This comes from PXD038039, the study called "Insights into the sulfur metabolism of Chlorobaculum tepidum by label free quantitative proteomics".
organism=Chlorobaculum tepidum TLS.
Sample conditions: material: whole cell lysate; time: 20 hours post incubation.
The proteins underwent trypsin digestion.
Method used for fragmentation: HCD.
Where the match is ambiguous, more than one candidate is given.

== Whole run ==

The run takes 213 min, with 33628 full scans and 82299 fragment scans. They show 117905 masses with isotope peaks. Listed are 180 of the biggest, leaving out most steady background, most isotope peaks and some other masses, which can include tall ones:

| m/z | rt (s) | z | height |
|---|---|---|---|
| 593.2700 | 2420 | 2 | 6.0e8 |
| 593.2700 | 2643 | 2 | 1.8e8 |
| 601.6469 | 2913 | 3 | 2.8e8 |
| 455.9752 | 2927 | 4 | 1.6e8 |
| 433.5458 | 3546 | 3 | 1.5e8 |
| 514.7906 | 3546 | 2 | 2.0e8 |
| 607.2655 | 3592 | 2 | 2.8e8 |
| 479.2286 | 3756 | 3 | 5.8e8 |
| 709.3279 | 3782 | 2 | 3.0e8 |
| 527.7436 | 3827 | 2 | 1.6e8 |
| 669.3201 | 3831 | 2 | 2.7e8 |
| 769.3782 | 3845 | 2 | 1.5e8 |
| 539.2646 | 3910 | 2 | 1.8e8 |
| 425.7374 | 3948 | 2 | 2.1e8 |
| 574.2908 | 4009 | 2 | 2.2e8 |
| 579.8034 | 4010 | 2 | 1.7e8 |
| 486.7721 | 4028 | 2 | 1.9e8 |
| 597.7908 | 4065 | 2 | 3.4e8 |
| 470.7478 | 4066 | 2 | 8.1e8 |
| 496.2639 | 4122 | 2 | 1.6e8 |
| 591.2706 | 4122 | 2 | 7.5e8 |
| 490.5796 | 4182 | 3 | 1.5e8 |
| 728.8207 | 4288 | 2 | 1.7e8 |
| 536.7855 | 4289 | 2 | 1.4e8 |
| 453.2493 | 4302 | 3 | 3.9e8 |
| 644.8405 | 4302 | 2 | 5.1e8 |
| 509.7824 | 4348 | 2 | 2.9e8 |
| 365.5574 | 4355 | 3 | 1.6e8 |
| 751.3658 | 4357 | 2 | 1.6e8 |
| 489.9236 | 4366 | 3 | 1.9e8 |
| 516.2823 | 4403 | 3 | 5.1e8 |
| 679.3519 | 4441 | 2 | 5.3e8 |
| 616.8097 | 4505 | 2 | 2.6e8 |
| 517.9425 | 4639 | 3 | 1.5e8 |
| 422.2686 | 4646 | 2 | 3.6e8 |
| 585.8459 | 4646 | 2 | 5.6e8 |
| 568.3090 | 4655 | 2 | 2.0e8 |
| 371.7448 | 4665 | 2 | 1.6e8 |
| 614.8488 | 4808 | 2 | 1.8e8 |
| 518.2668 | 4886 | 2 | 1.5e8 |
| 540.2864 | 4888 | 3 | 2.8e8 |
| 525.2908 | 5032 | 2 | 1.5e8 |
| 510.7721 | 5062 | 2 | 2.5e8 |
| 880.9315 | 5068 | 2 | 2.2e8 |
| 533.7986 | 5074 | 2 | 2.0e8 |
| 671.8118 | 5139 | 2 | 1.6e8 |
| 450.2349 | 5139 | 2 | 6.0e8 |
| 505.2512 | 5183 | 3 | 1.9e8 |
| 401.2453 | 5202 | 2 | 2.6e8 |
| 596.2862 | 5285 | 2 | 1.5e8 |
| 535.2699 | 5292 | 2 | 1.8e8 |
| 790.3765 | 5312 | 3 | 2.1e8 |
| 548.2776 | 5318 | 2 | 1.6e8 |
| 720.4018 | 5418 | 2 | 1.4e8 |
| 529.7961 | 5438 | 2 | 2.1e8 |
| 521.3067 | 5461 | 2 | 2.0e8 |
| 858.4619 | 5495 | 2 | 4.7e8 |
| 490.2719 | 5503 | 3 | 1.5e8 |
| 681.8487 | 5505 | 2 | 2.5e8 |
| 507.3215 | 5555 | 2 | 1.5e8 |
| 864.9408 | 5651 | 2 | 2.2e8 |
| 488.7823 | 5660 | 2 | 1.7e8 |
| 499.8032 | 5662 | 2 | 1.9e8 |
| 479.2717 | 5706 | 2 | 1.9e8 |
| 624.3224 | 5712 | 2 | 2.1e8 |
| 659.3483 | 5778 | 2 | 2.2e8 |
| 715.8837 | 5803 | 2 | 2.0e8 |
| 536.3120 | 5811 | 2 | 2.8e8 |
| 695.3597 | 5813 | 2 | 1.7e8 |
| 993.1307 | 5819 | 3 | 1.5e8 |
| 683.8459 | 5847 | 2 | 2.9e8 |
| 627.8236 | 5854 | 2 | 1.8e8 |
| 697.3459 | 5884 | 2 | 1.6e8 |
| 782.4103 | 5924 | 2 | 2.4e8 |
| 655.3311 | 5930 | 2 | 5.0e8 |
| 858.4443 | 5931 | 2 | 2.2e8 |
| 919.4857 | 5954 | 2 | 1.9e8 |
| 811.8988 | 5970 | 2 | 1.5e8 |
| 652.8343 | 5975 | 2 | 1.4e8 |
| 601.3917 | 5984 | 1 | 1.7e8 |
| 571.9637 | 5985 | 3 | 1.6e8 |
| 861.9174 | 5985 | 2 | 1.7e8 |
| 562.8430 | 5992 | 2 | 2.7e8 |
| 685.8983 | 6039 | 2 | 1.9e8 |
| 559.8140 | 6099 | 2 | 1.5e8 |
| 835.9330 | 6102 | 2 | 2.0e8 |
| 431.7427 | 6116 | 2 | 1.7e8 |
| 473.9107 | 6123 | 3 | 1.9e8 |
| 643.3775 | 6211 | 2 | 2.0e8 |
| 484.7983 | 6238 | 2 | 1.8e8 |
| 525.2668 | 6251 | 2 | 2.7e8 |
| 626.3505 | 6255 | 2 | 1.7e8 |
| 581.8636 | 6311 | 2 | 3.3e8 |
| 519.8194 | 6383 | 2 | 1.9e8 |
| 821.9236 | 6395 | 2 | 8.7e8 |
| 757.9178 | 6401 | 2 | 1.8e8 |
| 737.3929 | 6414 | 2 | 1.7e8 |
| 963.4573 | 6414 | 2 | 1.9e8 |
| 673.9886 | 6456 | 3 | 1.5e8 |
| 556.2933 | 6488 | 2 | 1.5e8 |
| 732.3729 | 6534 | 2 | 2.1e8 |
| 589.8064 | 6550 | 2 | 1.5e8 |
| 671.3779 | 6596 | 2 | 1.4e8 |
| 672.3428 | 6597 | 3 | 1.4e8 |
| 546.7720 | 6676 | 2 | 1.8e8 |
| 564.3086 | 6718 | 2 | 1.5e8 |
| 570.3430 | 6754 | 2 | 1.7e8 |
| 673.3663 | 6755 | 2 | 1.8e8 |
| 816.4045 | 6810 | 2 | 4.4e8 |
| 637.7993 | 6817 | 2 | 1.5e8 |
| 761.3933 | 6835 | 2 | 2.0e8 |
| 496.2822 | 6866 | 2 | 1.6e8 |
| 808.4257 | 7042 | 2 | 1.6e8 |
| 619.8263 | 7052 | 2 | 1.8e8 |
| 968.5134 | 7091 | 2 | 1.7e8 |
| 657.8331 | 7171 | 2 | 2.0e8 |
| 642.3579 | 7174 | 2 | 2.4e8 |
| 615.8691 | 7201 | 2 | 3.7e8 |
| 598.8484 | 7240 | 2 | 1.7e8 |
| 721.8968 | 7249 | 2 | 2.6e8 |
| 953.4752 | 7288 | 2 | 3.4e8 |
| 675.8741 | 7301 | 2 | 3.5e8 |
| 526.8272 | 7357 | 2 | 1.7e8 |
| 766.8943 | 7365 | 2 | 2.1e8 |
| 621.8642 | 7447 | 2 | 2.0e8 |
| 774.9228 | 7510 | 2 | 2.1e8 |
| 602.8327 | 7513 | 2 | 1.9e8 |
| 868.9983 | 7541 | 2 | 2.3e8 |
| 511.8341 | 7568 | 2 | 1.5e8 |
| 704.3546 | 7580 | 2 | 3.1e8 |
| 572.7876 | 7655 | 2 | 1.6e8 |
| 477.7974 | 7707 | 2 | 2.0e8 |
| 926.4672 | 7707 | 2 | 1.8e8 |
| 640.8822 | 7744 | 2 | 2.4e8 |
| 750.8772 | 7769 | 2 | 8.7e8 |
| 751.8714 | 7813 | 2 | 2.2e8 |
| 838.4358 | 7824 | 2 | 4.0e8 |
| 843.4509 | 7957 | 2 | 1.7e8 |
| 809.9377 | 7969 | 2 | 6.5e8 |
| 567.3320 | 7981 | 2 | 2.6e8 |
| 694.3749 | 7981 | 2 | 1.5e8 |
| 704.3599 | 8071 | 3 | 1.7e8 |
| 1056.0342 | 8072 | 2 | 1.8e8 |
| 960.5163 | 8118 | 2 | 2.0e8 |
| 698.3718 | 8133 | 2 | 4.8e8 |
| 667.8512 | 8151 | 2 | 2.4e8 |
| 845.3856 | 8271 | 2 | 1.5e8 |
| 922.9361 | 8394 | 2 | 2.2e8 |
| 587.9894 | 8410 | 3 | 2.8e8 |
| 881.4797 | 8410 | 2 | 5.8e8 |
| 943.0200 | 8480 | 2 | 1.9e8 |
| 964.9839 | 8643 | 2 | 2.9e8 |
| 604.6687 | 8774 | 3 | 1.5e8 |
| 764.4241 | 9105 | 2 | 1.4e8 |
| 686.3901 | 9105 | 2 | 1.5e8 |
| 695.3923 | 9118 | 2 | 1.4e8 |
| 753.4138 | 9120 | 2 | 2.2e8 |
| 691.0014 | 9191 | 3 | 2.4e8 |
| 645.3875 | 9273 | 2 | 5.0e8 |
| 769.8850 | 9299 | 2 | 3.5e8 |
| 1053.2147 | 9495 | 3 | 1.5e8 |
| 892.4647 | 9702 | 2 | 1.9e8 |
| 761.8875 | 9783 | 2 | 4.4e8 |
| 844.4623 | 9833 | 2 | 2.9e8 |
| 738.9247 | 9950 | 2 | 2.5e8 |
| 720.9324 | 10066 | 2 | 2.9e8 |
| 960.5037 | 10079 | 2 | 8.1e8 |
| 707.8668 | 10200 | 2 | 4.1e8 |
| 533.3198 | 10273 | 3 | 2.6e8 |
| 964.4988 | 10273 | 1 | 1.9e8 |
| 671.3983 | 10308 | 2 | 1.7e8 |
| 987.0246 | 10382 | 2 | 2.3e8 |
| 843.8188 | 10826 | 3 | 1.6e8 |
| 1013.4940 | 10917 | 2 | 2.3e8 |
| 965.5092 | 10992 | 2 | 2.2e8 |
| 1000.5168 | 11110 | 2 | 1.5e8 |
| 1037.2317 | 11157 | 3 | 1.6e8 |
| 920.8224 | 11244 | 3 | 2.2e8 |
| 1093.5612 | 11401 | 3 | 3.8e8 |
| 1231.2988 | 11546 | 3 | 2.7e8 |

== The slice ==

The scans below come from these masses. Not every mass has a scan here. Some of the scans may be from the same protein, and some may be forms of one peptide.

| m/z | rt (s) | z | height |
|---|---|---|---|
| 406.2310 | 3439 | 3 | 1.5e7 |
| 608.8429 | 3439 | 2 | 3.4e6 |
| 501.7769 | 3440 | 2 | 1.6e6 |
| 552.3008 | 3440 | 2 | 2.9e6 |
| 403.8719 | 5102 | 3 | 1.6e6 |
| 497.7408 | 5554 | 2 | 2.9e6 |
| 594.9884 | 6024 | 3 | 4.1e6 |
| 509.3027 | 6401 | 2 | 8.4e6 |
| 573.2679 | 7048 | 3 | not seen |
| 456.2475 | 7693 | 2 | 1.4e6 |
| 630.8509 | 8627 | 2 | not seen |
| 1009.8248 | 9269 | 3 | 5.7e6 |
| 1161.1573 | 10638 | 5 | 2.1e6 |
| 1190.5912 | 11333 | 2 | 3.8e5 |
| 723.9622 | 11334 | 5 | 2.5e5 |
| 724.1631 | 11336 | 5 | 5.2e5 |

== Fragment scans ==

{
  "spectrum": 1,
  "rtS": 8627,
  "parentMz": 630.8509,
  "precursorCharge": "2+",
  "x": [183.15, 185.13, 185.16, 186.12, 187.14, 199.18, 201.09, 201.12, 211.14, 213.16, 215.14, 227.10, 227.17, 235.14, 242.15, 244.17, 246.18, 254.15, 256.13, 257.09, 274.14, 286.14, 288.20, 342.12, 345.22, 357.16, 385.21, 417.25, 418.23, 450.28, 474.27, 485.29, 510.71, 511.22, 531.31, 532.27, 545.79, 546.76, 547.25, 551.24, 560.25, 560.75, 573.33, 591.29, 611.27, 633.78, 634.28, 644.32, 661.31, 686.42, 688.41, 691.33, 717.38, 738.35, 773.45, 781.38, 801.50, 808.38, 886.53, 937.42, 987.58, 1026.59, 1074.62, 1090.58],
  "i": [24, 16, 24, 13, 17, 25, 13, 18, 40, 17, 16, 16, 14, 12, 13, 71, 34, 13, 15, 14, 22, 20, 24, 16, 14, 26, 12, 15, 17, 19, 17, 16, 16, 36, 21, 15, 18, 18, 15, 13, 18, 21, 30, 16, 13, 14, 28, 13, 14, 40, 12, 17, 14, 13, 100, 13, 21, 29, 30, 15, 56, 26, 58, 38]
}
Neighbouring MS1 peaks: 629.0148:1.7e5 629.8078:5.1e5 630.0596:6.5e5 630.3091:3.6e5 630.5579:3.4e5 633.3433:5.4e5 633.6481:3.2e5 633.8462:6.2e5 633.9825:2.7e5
Ranking:
1. WSTLSLVEAVR (99%)
Explained peaks: y3 at 345.22, b3-H2O at 357.16, y4 at 474.27, y9-H2O^2 at 485.29, y5 at 573.33, y6 at 686.42, y7 at 773.45, y8 at 886.53, y9 at 987.58, y10 at 1074.62

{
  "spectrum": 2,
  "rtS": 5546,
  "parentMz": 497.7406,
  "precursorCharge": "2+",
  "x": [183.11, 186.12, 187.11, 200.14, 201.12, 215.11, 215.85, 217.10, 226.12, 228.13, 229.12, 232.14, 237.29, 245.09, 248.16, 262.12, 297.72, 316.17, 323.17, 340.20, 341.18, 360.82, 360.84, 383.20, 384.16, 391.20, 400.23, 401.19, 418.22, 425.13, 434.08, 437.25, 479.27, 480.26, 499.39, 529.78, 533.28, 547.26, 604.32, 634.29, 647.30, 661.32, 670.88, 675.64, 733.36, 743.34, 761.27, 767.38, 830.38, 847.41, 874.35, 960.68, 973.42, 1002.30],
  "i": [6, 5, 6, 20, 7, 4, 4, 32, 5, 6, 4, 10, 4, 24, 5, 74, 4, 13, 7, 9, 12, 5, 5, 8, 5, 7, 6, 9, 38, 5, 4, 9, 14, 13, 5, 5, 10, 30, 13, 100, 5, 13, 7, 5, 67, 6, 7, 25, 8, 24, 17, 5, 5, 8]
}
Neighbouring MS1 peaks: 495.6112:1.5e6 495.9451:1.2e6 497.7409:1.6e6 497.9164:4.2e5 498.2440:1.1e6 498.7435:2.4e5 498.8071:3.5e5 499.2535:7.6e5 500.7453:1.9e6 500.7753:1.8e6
Ranking:
1. FNVSEWGR (99%)
Explained peaks: internal VS at 187.11, y2-NH3 at 215.11, y2 at 232.14, b2-NH3 at 245.09, b2 at 262.12, y3-NH3 at 401.19, y3 at 418.22, y4 at 547.26, y5 at 634.29, y6 at 733.36, y7-NH3 at 830.38, y7 at 847.41

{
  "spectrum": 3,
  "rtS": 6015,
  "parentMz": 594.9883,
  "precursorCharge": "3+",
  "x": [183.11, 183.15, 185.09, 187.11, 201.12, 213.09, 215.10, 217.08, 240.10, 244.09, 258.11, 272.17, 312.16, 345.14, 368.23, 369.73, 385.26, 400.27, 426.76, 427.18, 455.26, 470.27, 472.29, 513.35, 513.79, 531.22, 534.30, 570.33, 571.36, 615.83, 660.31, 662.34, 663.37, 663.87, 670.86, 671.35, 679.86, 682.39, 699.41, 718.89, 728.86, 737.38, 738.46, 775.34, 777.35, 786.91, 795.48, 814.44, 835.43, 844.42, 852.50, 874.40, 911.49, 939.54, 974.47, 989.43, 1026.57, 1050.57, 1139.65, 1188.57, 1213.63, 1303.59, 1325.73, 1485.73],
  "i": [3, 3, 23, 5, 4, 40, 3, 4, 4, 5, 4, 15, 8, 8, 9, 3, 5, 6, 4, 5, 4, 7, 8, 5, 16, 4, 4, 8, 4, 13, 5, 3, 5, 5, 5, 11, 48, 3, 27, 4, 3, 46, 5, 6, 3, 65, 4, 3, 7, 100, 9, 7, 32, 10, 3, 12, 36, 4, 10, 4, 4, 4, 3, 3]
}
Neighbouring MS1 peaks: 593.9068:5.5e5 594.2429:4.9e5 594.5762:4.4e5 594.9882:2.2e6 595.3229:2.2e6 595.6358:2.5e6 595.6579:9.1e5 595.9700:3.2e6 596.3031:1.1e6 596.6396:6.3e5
Ranking:
1. ISEQWISSGGPQLKPR (99%)
Explained peaks: b2-H2O at 183.11, b2 at 201.12, y2 at 272.17, b3-H2O at 312.16, internal SEQ at 345.14, y6^2 at 369.73, y3 at 400.27, y8^2 at 426.76, y9^2 at 470.27, y4 at 513.35, y10^2 at 513.79, internal SEQW at 531.22, y11^2 at 570.33, y12^2 at 663.37, y12^2 iso1 at 663.87, y13-NH3^2 at 718.89, y6 at 738.46, y7 at 795.48, y15^2 at 835.43, b7 at 844.42, y8 at 852.50, y9 at 939.54, y10 at 1026.57, y11 at 1139.65, y12 at 1325.73

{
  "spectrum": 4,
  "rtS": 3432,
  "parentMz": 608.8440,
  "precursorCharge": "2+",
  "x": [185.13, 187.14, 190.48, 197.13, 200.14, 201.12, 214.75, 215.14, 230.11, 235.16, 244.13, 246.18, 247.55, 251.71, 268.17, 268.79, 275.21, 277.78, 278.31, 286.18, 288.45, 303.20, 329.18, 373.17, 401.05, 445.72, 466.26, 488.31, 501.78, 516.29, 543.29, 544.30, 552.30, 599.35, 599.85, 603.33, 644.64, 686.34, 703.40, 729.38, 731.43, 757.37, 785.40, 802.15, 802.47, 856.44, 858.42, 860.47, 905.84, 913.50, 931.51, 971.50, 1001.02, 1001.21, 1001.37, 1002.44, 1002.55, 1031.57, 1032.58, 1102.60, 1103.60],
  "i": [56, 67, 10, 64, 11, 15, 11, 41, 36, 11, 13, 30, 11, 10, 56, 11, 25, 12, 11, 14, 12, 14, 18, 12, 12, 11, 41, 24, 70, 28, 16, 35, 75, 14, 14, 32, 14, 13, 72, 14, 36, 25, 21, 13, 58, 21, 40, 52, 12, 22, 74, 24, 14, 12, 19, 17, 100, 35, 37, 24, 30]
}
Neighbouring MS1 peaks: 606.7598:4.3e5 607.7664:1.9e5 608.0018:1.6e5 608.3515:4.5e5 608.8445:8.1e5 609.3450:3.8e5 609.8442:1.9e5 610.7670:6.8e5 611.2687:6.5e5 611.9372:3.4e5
Ranking:
1. LTAAEKDELVK (99%)
Explained peaks: a2 at 187.14, b2-H2O at 197.13, b2 at 215.14, internal KD at 244.13, y2 at 246.18, b3-H2O at 268.17, b3 at 286.18, internal AEK at 329.18, internal EKD at 373.17, y8^2 at 466.26, y4 at 488.31, y9^2 at 501.78, y10-H2O^2 at 543.29, y10^2 at 552.30, y5 at 603.33, b7 at 729.38, y6 at 731.43, b8 at 858.42, y7 at 860.47, y8-H2O at 913.50, y8 at 931.51, b9 at 971.50, y9 at 1002.55, y10 at 1103.60

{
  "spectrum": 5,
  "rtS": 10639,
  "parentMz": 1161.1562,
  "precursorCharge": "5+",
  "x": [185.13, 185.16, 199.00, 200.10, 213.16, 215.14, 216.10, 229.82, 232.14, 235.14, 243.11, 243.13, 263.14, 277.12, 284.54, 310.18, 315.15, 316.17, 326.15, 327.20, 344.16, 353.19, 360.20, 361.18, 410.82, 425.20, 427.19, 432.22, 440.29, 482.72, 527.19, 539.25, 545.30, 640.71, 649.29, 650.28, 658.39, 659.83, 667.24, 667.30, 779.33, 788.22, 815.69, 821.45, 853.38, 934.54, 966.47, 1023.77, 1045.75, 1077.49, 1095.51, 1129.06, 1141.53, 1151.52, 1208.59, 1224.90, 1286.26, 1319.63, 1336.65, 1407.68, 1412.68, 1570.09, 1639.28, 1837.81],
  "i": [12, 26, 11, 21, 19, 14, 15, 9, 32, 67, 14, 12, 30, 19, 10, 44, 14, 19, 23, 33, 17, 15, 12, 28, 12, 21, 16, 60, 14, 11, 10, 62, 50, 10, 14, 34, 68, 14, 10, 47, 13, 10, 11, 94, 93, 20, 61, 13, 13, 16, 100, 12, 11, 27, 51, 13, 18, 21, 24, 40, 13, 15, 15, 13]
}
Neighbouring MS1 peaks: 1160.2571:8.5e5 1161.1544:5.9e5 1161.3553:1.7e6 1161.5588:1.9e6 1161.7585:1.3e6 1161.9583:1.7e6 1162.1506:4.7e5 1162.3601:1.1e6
Ranking: no peptide assigned

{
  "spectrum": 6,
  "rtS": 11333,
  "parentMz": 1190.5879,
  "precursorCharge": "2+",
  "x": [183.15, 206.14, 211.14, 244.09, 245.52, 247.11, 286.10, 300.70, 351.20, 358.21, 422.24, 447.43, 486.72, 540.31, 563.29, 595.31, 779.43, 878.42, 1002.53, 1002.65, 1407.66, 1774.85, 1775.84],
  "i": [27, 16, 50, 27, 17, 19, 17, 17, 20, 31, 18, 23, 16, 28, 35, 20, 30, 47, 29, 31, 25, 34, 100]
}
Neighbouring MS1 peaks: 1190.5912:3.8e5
Ranking: no confident match

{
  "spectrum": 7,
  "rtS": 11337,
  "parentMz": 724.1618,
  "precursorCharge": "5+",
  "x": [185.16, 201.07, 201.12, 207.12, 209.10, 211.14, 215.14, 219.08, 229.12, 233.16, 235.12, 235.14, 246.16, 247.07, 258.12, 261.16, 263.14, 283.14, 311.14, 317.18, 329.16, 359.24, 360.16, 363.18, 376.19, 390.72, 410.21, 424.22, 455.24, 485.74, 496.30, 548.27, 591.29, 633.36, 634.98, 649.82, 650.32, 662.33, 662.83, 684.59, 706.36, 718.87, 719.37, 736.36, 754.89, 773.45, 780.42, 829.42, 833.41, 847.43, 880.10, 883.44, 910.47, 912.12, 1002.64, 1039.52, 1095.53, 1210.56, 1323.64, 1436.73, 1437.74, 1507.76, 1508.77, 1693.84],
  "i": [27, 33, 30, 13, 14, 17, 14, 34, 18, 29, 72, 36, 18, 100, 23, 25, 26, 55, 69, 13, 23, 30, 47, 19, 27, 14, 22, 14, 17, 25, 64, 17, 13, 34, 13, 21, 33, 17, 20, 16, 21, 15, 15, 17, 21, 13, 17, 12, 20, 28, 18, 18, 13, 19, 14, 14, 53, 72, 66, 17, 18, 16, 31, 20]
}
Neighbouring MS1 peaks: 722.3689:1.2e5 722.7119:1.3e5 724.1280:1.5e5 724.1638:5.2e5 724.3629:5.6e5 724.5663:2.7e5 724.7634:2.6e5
Ranking:
1. MDLFYVLPHQLDLEHAWAIIDGEEFHHLAR picked at isotope +1 (95%)
Explained peaks: internal DL-CO at 201.12, internal PH-CO at 207.12, internal HA at 209.10, internal LP at 211.14, a2 at 219.08, internal DL at 229.12, internal LF-CO at 233.16, internal PH at 235.12, internal YV-CO at 235.14, y2 at 246.16, b2 at 247.07, internal AW at 258.12, internal LF at 261.16, internal YV at 263.14, internal FY-CO at 283.14, internal FY at 311.14, y5^2 at 317.18, internal AWA at 329.16, y3 at 359.24, b3 at 360.16, internal PHQ at 363.18, internal DLF at 376.19, y6^2 at 390.72, internal FYV at 410.21, internal LFY at 424.22, y7^2 at 455.24, y4 at 496.30, y9^2 at 548.27, internal PHQLD at 591.29, y5 at 633.36, y11^2 at 662.33, y11^2 iso1 at 662.83, y12^2 at 718.87, y12^2 iso1 at 719.37, y6 at 780.42, y14^2 at 847.43, y23^3 at 912.12, y9 at 1095.53, y10 at 1210.56, y11 at 1323.64, y12 at 1436.73, y12 iso1 at 1437.74, y13 at 1507.76, y13 iso1 at 1508.77, y14 at 1693.84

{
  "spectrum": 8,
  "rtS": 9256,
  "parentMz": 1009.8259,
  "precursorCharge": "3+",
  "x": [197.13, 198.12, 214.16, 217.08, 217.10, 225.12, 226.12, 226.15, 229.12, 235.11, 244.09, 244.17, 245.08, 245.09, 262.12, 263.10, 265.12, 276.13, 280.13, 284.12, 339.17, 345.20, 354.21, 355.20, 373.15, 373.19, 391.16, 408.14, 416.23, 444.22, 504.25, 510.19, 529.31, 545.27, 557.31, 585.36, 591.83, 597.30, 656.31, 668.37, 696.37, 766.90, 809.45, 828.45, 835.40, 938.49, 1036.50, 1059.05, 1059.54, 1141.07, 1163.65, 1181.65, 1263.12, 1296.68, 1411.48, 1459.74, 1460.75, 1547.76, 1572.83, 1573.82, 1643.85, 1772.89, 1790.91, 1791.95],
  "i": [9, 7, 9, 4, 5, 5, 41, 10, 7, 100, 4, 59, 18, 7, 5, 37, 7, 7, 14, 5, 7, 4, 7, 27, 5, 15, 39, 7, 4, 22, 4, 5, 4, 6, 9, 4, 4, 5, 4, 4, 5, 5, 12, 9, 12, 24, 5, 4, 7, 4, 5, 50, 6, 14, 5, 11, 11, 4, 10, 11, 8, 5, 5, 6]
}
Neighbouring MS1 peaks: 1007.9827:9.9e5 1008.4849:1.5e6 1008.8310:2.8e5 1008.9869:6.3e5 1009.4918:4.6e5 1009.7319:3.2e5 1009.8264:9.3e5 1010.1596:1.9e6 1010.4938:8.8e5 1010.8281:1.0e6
Ranking:
1. DFQIDEYTPQFALYDPQKDQVIEPK (99%)
Explained peaks: internal PQ-CO at 198.12, internal DE-CO at 217.08, internal PQ at 226.12, y2-H2O at 226.15, internal ID at 229.12, a2 at 235.11, internal DQ at 244.09, y2 at 244.17, internal DE at 245.08, b2-H2O at 245.09, b2 at 263.10, internal YT at 265.12, internal FQ at 276.13, internal PQK at 354.21, y3-H2O at 355.20, b3-H2O at 373.15, internal PQF at 373.19, b3 at 391.16, internal DEY at 408.14, internal PQFA at 444.22, b4 at 504.25, internal PQFAL at 557.31, y5 at 585.36, internal PQKDQ at 597.30, internal PQKDQV at 696.37, y7 at 828.45, y18^2 at 1059.05, y18^2 iso1 at 1059.54, y10-H2O at 1163.65, y10 at 1181.65, y11 at 1296.68, y12 at 1459.74, y12 iso1 at 1460.75, y13 at 1572.83, y13 iso1 at 1573.82, y14 at 1643.85

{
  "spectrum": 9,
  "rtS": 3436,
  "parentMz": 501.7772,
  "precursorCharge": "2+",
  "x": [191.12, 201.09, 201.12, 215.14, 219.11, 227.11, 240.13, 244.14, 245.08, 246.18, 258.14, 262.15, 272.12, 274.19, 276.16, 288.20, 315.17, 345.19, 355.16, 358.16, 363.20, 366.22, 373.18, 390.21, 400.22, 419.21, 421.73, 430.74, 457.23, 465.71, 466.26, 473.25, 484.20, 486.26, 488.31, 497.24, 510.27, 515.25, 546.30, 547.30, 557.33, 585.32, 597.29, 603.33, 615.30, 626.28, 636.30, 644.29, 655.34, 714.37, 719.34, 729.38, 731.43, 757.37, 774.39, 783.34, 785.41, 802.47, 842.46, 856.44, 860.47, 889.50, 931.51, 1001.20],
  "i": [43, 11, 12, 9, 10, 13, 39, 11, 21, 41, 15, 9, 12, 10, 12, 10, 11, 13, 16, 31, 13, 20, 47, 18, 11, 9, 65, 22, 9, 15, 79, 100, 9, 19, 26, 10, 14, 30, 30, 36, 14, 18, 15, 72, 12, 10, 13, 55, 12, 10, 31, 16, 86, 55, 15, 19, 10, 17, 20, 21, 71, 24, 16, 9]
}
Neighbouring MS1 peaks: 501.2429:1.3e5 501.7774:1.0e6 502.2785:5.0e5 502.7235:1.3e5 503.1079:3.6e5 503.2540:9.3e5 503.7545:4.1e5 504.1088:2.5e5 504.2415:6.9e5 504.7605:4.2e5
Against scan 4, the neutral mass is about 214.13 Da lighter. The two peak together, so the shorter may have broken off the longer in the ion source. Recurring here: that scan's y2, y4, y5, y6, y7, y8 and y8^2. Moved by the same mass: scan 4's b7 to 515.25 (b5 here), b8 to 644.29 (b6 here), b9 to 757.37 (b7 here).
Ranking:
1. AAEKDELVK (99%)
Explained peaks: internal AE at 201.09, internal EK-H2O at 240.13, internal DE at 245.08, y2 at 246.18, internal EK at 258.14, b3 at 272.12, internal DEL at 358.16, y6^2 at 366.22, b4 at 400.22, y7-H2O^2 at 421.73, y7^2 at 430.74, internal DELV at 457.23, y8^2 at 466.26, internal KDEL at 486.26, y4 at 488.31, b5-H2O at 497.24, b5 at 515.25, y5-H2O at 585.32, y5 at 603.33, b6-H2O at 626.28, b6 at 644.29, a7 at 729.38, y6 at 731.43, b7 at 757.37, y7-H2O at 842.46, b8 at 856.44, y7 at 860.47, y8 at 931.51

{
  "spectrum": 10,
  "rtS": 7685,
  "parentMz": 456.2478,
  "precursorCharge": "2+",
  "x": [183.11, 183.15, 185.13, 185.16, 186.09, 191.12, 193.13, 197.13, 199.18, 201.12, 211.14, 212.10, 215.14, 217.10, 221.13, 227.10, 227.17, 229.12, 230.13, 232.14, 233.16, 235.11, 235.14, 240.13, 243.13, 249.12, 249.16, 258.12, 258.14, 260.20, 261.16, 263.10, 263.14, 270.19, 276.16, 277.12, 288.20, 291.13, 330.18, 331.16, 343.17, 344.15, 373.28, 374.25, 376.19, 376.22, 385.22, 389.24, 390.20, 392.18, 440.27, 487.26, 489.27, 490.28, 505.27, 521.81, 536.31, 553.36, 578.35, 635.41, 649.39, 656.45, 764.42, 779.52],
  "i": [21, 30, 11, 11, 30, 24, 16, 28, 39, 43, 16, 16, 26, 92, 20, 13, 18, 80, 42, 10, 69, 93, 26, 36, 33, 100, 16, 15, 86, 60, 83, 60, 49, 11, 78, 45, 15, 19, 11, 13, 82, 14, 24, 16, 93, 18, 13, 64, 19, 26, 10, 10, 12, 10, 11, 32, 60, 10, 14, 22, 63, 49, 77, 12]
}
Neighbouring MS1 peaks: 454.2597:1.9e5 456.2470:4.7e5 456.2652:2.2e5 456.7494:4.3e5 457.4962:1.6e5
Ranking:
1. FDLFLEK (99%)
Explained peaks: a2 at 235.11, y2-H2O at 258.14, b2 at 263.10, y2 at 276.16, internal LFL at 374.25, b3 at 376.19, y3 at 389.24, internal FLE at 390.20, internal DLFL at 489.27, y4 at 536.31, y5 at 649.39, y6 at 764.42

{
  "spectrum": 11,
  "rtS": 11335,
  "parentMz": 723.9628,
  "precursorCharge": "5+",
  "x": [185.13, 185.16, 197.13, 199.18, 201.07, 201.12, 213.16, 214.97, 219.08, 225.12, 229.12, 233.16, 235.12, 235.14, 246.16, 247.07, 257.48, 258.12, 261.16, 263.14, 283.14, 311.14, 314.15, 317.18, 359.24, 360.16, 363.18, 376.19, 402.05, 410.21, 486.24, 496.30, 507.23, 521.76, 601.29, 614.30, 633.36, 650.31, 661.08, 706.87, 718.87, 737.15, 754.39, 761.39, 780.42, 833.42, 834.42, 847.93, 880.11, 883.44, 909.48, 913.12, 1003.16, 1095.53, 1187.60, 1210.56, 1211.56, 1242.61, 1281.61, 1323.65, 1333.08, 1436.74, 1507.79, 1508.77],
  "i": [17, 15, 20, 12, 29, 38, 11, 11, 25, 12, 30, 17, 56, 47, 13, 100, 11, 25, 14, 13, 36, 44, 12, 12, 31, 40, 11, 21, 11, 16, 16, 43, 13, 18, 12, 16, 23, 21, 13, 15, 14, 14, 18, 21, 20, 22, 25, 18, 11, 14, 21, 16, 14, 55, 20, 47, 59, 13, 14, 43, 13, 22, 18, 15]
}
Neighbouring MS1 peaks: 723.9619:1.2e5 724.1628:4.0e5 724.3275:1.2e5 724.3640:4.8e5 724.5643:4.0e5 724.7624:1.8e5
Ranking:
1. MDLFYVLPHQLDLEHAWAIIDGEEFHHLAR (90%)
Explained peaks: a2 at 219.08, y2 at 246.16, b2 at 247.07, y5^2 at 317.18, y3 at 359.24, b3 at 360.16, internal PHQ at 363.18, internal DLF at 376.19, internal FYV at 410.21, y4 at 496.30, b4 at 507.23, b10-NH3^2 at 614.30, y5 at 633.36, y12^2 at 718.87, y13^2 at 754.39, y6 at 780.42, y7 at 909.48, y9 at 1095.53, y10 at 1210.56, y10 iso1 at 1211.56, y11 at 1323.65, y12 at 1436.74, y13 at 1507.79

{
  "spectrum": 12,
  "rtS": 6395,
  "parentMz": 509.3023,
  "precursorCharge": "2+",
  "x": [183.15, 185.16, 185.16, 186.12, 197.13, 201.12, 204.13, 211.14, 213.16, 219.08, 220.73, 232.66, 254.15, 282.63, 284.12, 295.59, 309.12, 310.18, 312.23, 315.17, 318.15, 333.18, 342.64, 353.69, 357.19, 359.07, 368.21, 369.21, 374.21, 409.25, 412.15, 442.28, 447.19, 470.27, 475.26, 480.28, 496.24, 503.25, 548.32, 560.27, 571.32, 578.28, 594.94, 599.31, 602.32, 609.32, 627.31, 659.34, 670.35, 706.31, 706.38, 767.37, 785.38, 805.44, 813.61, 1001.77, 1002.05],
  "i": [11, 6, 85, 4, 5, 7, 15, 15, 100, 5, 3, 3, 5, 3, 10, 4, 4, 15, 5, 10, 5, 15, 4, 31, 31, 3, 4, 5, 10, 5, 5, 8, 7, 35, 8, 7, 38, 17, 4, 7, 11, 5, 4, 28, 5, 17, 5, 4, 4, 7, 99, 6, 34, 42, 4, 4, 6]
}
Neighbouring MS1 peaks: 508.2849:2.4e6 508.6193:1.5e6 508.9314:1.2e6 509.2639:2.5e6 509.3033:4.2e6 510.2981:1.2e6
Ranking:
1. LVVPLYEGK (99%)
Explained peaks: internal PL-CO at 183.15, a2 at 185.16, y2-H2O at 186.12, internal VP at 197.13, y2 at 204.13, internal PL at 211.14, b2 at 213.16, b3 at 312.23, y3-H2O at 315.17, y3 at 333.18, y6^2 at 353.69, internal PLY at 374.21, y4 at 496.24, internal PLYE at 503.25, internal PLYEG at 560.27, y5 at 609.32, y6 at 706.38, y7 at 805.44

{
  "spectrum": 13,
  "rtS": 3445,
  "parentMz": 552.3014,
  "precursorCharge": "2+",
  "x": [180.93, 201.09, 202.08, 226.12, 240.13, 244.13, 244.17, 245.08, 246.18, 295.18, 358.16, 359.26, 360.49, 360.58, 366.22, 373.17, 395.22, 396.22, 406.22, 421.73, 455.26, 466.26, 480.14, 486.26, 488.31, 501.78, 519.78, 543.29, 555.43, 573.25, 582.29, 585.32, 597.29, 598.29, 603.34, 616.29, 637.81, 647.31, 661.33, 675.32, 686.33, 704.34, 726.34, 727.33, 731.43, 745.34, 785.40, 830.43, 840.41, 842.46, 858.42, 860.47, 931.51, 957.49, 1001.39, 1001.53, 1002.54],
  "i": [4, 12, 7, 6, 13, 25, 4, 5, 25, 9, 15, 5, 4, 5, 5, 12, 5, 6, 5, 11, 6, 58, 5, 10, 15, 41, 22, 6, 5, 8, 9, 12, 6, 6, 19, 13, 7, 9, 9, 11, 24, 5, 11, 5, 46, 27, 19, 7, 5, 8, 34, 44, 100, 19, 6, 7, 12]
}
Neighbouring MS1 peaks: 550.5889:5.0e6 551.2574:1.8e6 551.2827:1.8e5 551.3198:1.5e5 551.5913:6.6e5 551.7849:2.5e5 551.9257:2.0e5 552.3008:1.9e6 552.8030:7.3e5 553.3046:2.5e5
Relative to scan 9, this peptide measures about 101.05 Da heavier. The two peak together, so the shorter may have broken off the longer in the ion source. Shared peaks include scan 9's y2, y4, y5, y6, y6^2, y7, y8 and y8^2. Shifted by that mass: that scan's b3 to 373.17 (b4 here), b5 to 616.29 (b6 here), b6 to 745.34 (b7 here), b7 to 858.42 (b8 here), b8 to 957.49 (b9 here).
Ranking:
1. TAAEKDELVK (99%)
Explained peaks: internal AE at 201.09, b3-H2O at 226.12, b3 at 244.13, internal DE at 245.08, y2 at 246.18, internal DEL at 358.16, y3 at 359.26, y6^2 at 366.22, b4 at 373.17, y7-H2O^2 at 421.73, y8^2 at 466.26, internal KDEL at 486.26, y4 at 488.31, y9^2 at 501.78, p-H2O^2 at 543.29, y5-H2O at 585.32, b6-H2O at 598.29, y5 at 603.34, b6 at 616.29, b7-H2O at 727.33, y6 at 731.43, b7 at 745.34, a8 at 830.43, b8-H2O at 840.41, y7-H2O at 842.46, b8 at 858.42, y7 at 860.47, y8 at 931.51, b9 at 957.49, y9 at 1002.54

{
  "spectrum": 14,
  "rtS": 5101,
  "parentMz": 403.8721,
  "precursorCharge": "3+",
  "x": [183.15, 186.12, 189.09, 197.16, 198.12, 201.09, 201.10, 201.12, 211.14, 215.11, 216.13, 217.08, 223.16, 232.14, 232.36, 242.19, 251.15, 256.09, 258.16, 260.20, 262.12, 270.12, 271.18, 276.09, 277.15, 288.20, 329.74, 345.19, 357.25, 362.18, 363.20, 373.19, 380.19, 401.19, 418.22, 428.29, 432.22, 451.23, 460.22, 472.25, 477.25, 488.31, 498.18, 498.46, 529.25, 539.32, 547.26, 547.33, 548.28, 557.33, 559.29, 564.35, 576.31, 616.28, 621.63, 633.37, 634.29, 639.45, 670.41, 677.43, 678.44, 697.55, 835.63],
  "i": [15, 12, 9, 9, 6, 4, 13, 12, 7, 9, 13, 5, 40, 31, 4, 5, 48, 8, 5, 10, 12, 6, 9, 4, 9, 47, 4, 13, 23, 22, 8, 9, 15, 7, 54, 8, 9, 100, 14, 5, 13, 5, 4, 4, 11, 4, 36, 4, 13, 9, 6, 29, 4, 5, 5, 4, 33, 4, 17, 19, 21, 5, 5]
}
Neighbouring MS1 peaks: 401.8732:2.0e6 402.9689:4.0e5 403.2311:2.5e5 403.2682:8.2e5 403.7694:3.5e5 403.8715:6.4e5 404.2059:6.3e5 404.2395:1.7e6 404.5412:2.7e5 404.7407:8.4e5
Relative to scan 2, the neutral mass is about 215.13 Da heavier. Shared peaks include scan 2's y2, y3, y4 and y5. Shifted by that mass: scan 2's b2 to 477.25 (b4 here).
Ranking:
1. SKFNVSEWGR (99%)
Explained peaks: b2-H2O at 198.12, y3-NH3^2 at 201.10, y2-NH3 at 215.11, b2 at 216.13, y2 at 232.14, b3-H2O at 345.19, b3 at 363.20, y3-NH3 at 401.19, y3 at 418.22, b4-NH3 at 460.22, b4 at 477.25, y4-H2O at 529.25, y4 at 547.26, b5-NH3 at 559.29, b5 at 576.31, y5-H2O at 616.28, y5 at 634.29

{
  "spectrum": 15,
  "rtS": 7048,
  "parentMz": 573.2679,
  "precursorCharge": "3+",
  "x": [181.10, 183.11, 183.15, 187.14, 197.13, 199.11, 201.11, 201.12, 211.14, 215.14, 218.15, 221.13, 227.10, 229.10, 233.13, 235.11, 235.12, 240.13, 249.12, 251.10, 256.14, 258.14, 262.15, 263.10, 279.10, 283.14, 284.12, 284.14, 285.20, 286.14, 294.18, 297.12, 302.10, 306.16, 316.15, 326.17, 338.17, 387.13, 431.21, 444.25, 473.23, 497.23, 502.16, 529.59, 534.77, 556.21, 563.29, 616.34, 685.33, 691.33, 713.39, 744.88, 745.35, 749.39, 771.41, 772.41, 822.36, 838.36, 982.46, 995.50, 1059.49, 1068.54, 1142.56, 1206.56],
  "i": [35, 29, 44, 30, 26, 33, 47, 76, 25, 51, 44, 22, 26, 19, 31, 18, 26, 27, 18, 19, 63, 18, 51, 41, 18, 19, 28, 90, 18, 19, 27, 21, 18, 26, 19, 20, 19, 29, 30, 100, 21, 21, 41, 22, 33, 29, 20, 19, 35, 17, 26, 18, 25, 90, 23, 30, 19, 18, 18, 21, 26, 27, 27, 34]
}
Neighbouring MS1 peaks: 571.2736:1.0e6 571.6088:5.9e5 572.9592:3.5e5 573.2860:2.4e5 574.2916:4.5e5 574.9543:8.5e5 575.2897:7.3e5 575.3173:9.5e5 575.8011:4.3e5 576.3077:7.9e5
Ranking:
1. MPPWFYM(ox)PAHPEAK (99%)
Explained peaks: a2 at 201.11, y2-NH3 at 201.12, y2 at 218.15, b2 at 229.10, internal PWF at 431.21, y4 at 444.25, y12^3 at 497.23, y13^3 at 529.59, y5-H2O at 563.29, y12^2 at 745.35, y7 at 749.39, b6 at 822.36, internal PPWFYM(ox) at 838.36, y9-CH4SO at 995.50, y9 at 1059.49, y10-CH4SO at 1142.56, y10 at 1206.56

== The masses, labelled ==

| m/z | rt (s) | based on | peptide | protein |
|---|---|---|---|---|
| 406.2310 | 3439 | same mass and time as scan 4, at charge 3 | LTAAEKDELVK | Cytochrome c, putative (Q8KBS9) |
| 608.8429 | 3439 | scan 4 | LTAAEKDELVK | Cytochrome c, putative (Q8KBS9) |
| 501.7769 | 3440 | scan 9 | AAEKDELVK | Cytochrome c, putative (Q8KBS9) |
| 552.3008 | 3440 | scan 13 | TAAEKDELVK | Cytochrome c, putative (Q8KBS9) |
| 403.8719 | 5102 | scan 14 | SKFNVSEWGR | Cytochrome c, putative (Q8KBS9) |
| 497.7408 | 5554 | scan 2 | FNVSEWGR | Cytochrome c, putative (Q8KBS9) |
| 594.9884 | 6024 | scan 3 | ISEQWISSGGPQLKPR | ResB-like domain-containing protein (Q8KC66) |
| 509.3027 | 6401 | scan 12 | LVVPLYEGK | ResB-like domain-containing protein (Q8KC66) |
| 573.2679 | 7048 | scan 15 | MPPWFYM(ox)PAHPEAK | Cytochrome c, putative (Q8KBS9) |
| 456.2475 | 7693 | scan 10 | FDLFLEK | Ribosomal RNA small subunit methyltransferase E (Q8KAZ3) |
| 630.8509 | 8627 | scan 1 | WSTLSLVEAVR | ResB-like domain-containing protein (Q8KC66) |
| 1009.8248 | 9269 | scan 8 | DFQIDEYTPQFALYDPQKDQVIEPK | ResB-like domain-containing protein (Q8KC66) |
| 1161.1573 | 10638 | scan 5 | no label | - |
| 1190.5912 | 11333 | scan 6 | no label | - |
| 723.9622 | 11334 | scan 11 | MDLFYVLPHQLDLEHAWAIIDGEEFHHLAR | Ribosomal RNA small subunit methyltransferase E (Q8KAZ3) |
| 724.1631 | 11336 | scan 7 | MDLFYVLPHQLDLEHAWAIIDGEEFHHLAR picked at isotope +1 | Ribosomal RNA small subunit methyltransferase E (Q8KAZ3) |

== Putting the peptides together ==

- Scans 1, 3, 8 and 12: 4 peptides of ResB-like domain-containing protein (CT1560, Q8KC66). These scans cover residues 179-187, 211-235, 295-310 and 372-382 of its 414 residues.
- Scans 2, 4, 9, 13, 14 and 15: 6 peptides of Cytochrome c, putative (CT1704, Q8KBS9). These scans cover residues 83-92 and 110-134 of its 153 residues.
- Scans 7, 10 and 11: 2 peptides of Ribosomal RNA small subunit methyltransferase E (CT2005, Q8KAZ3). These scans cover residues 1-30 and 92-98 of its 248 residues.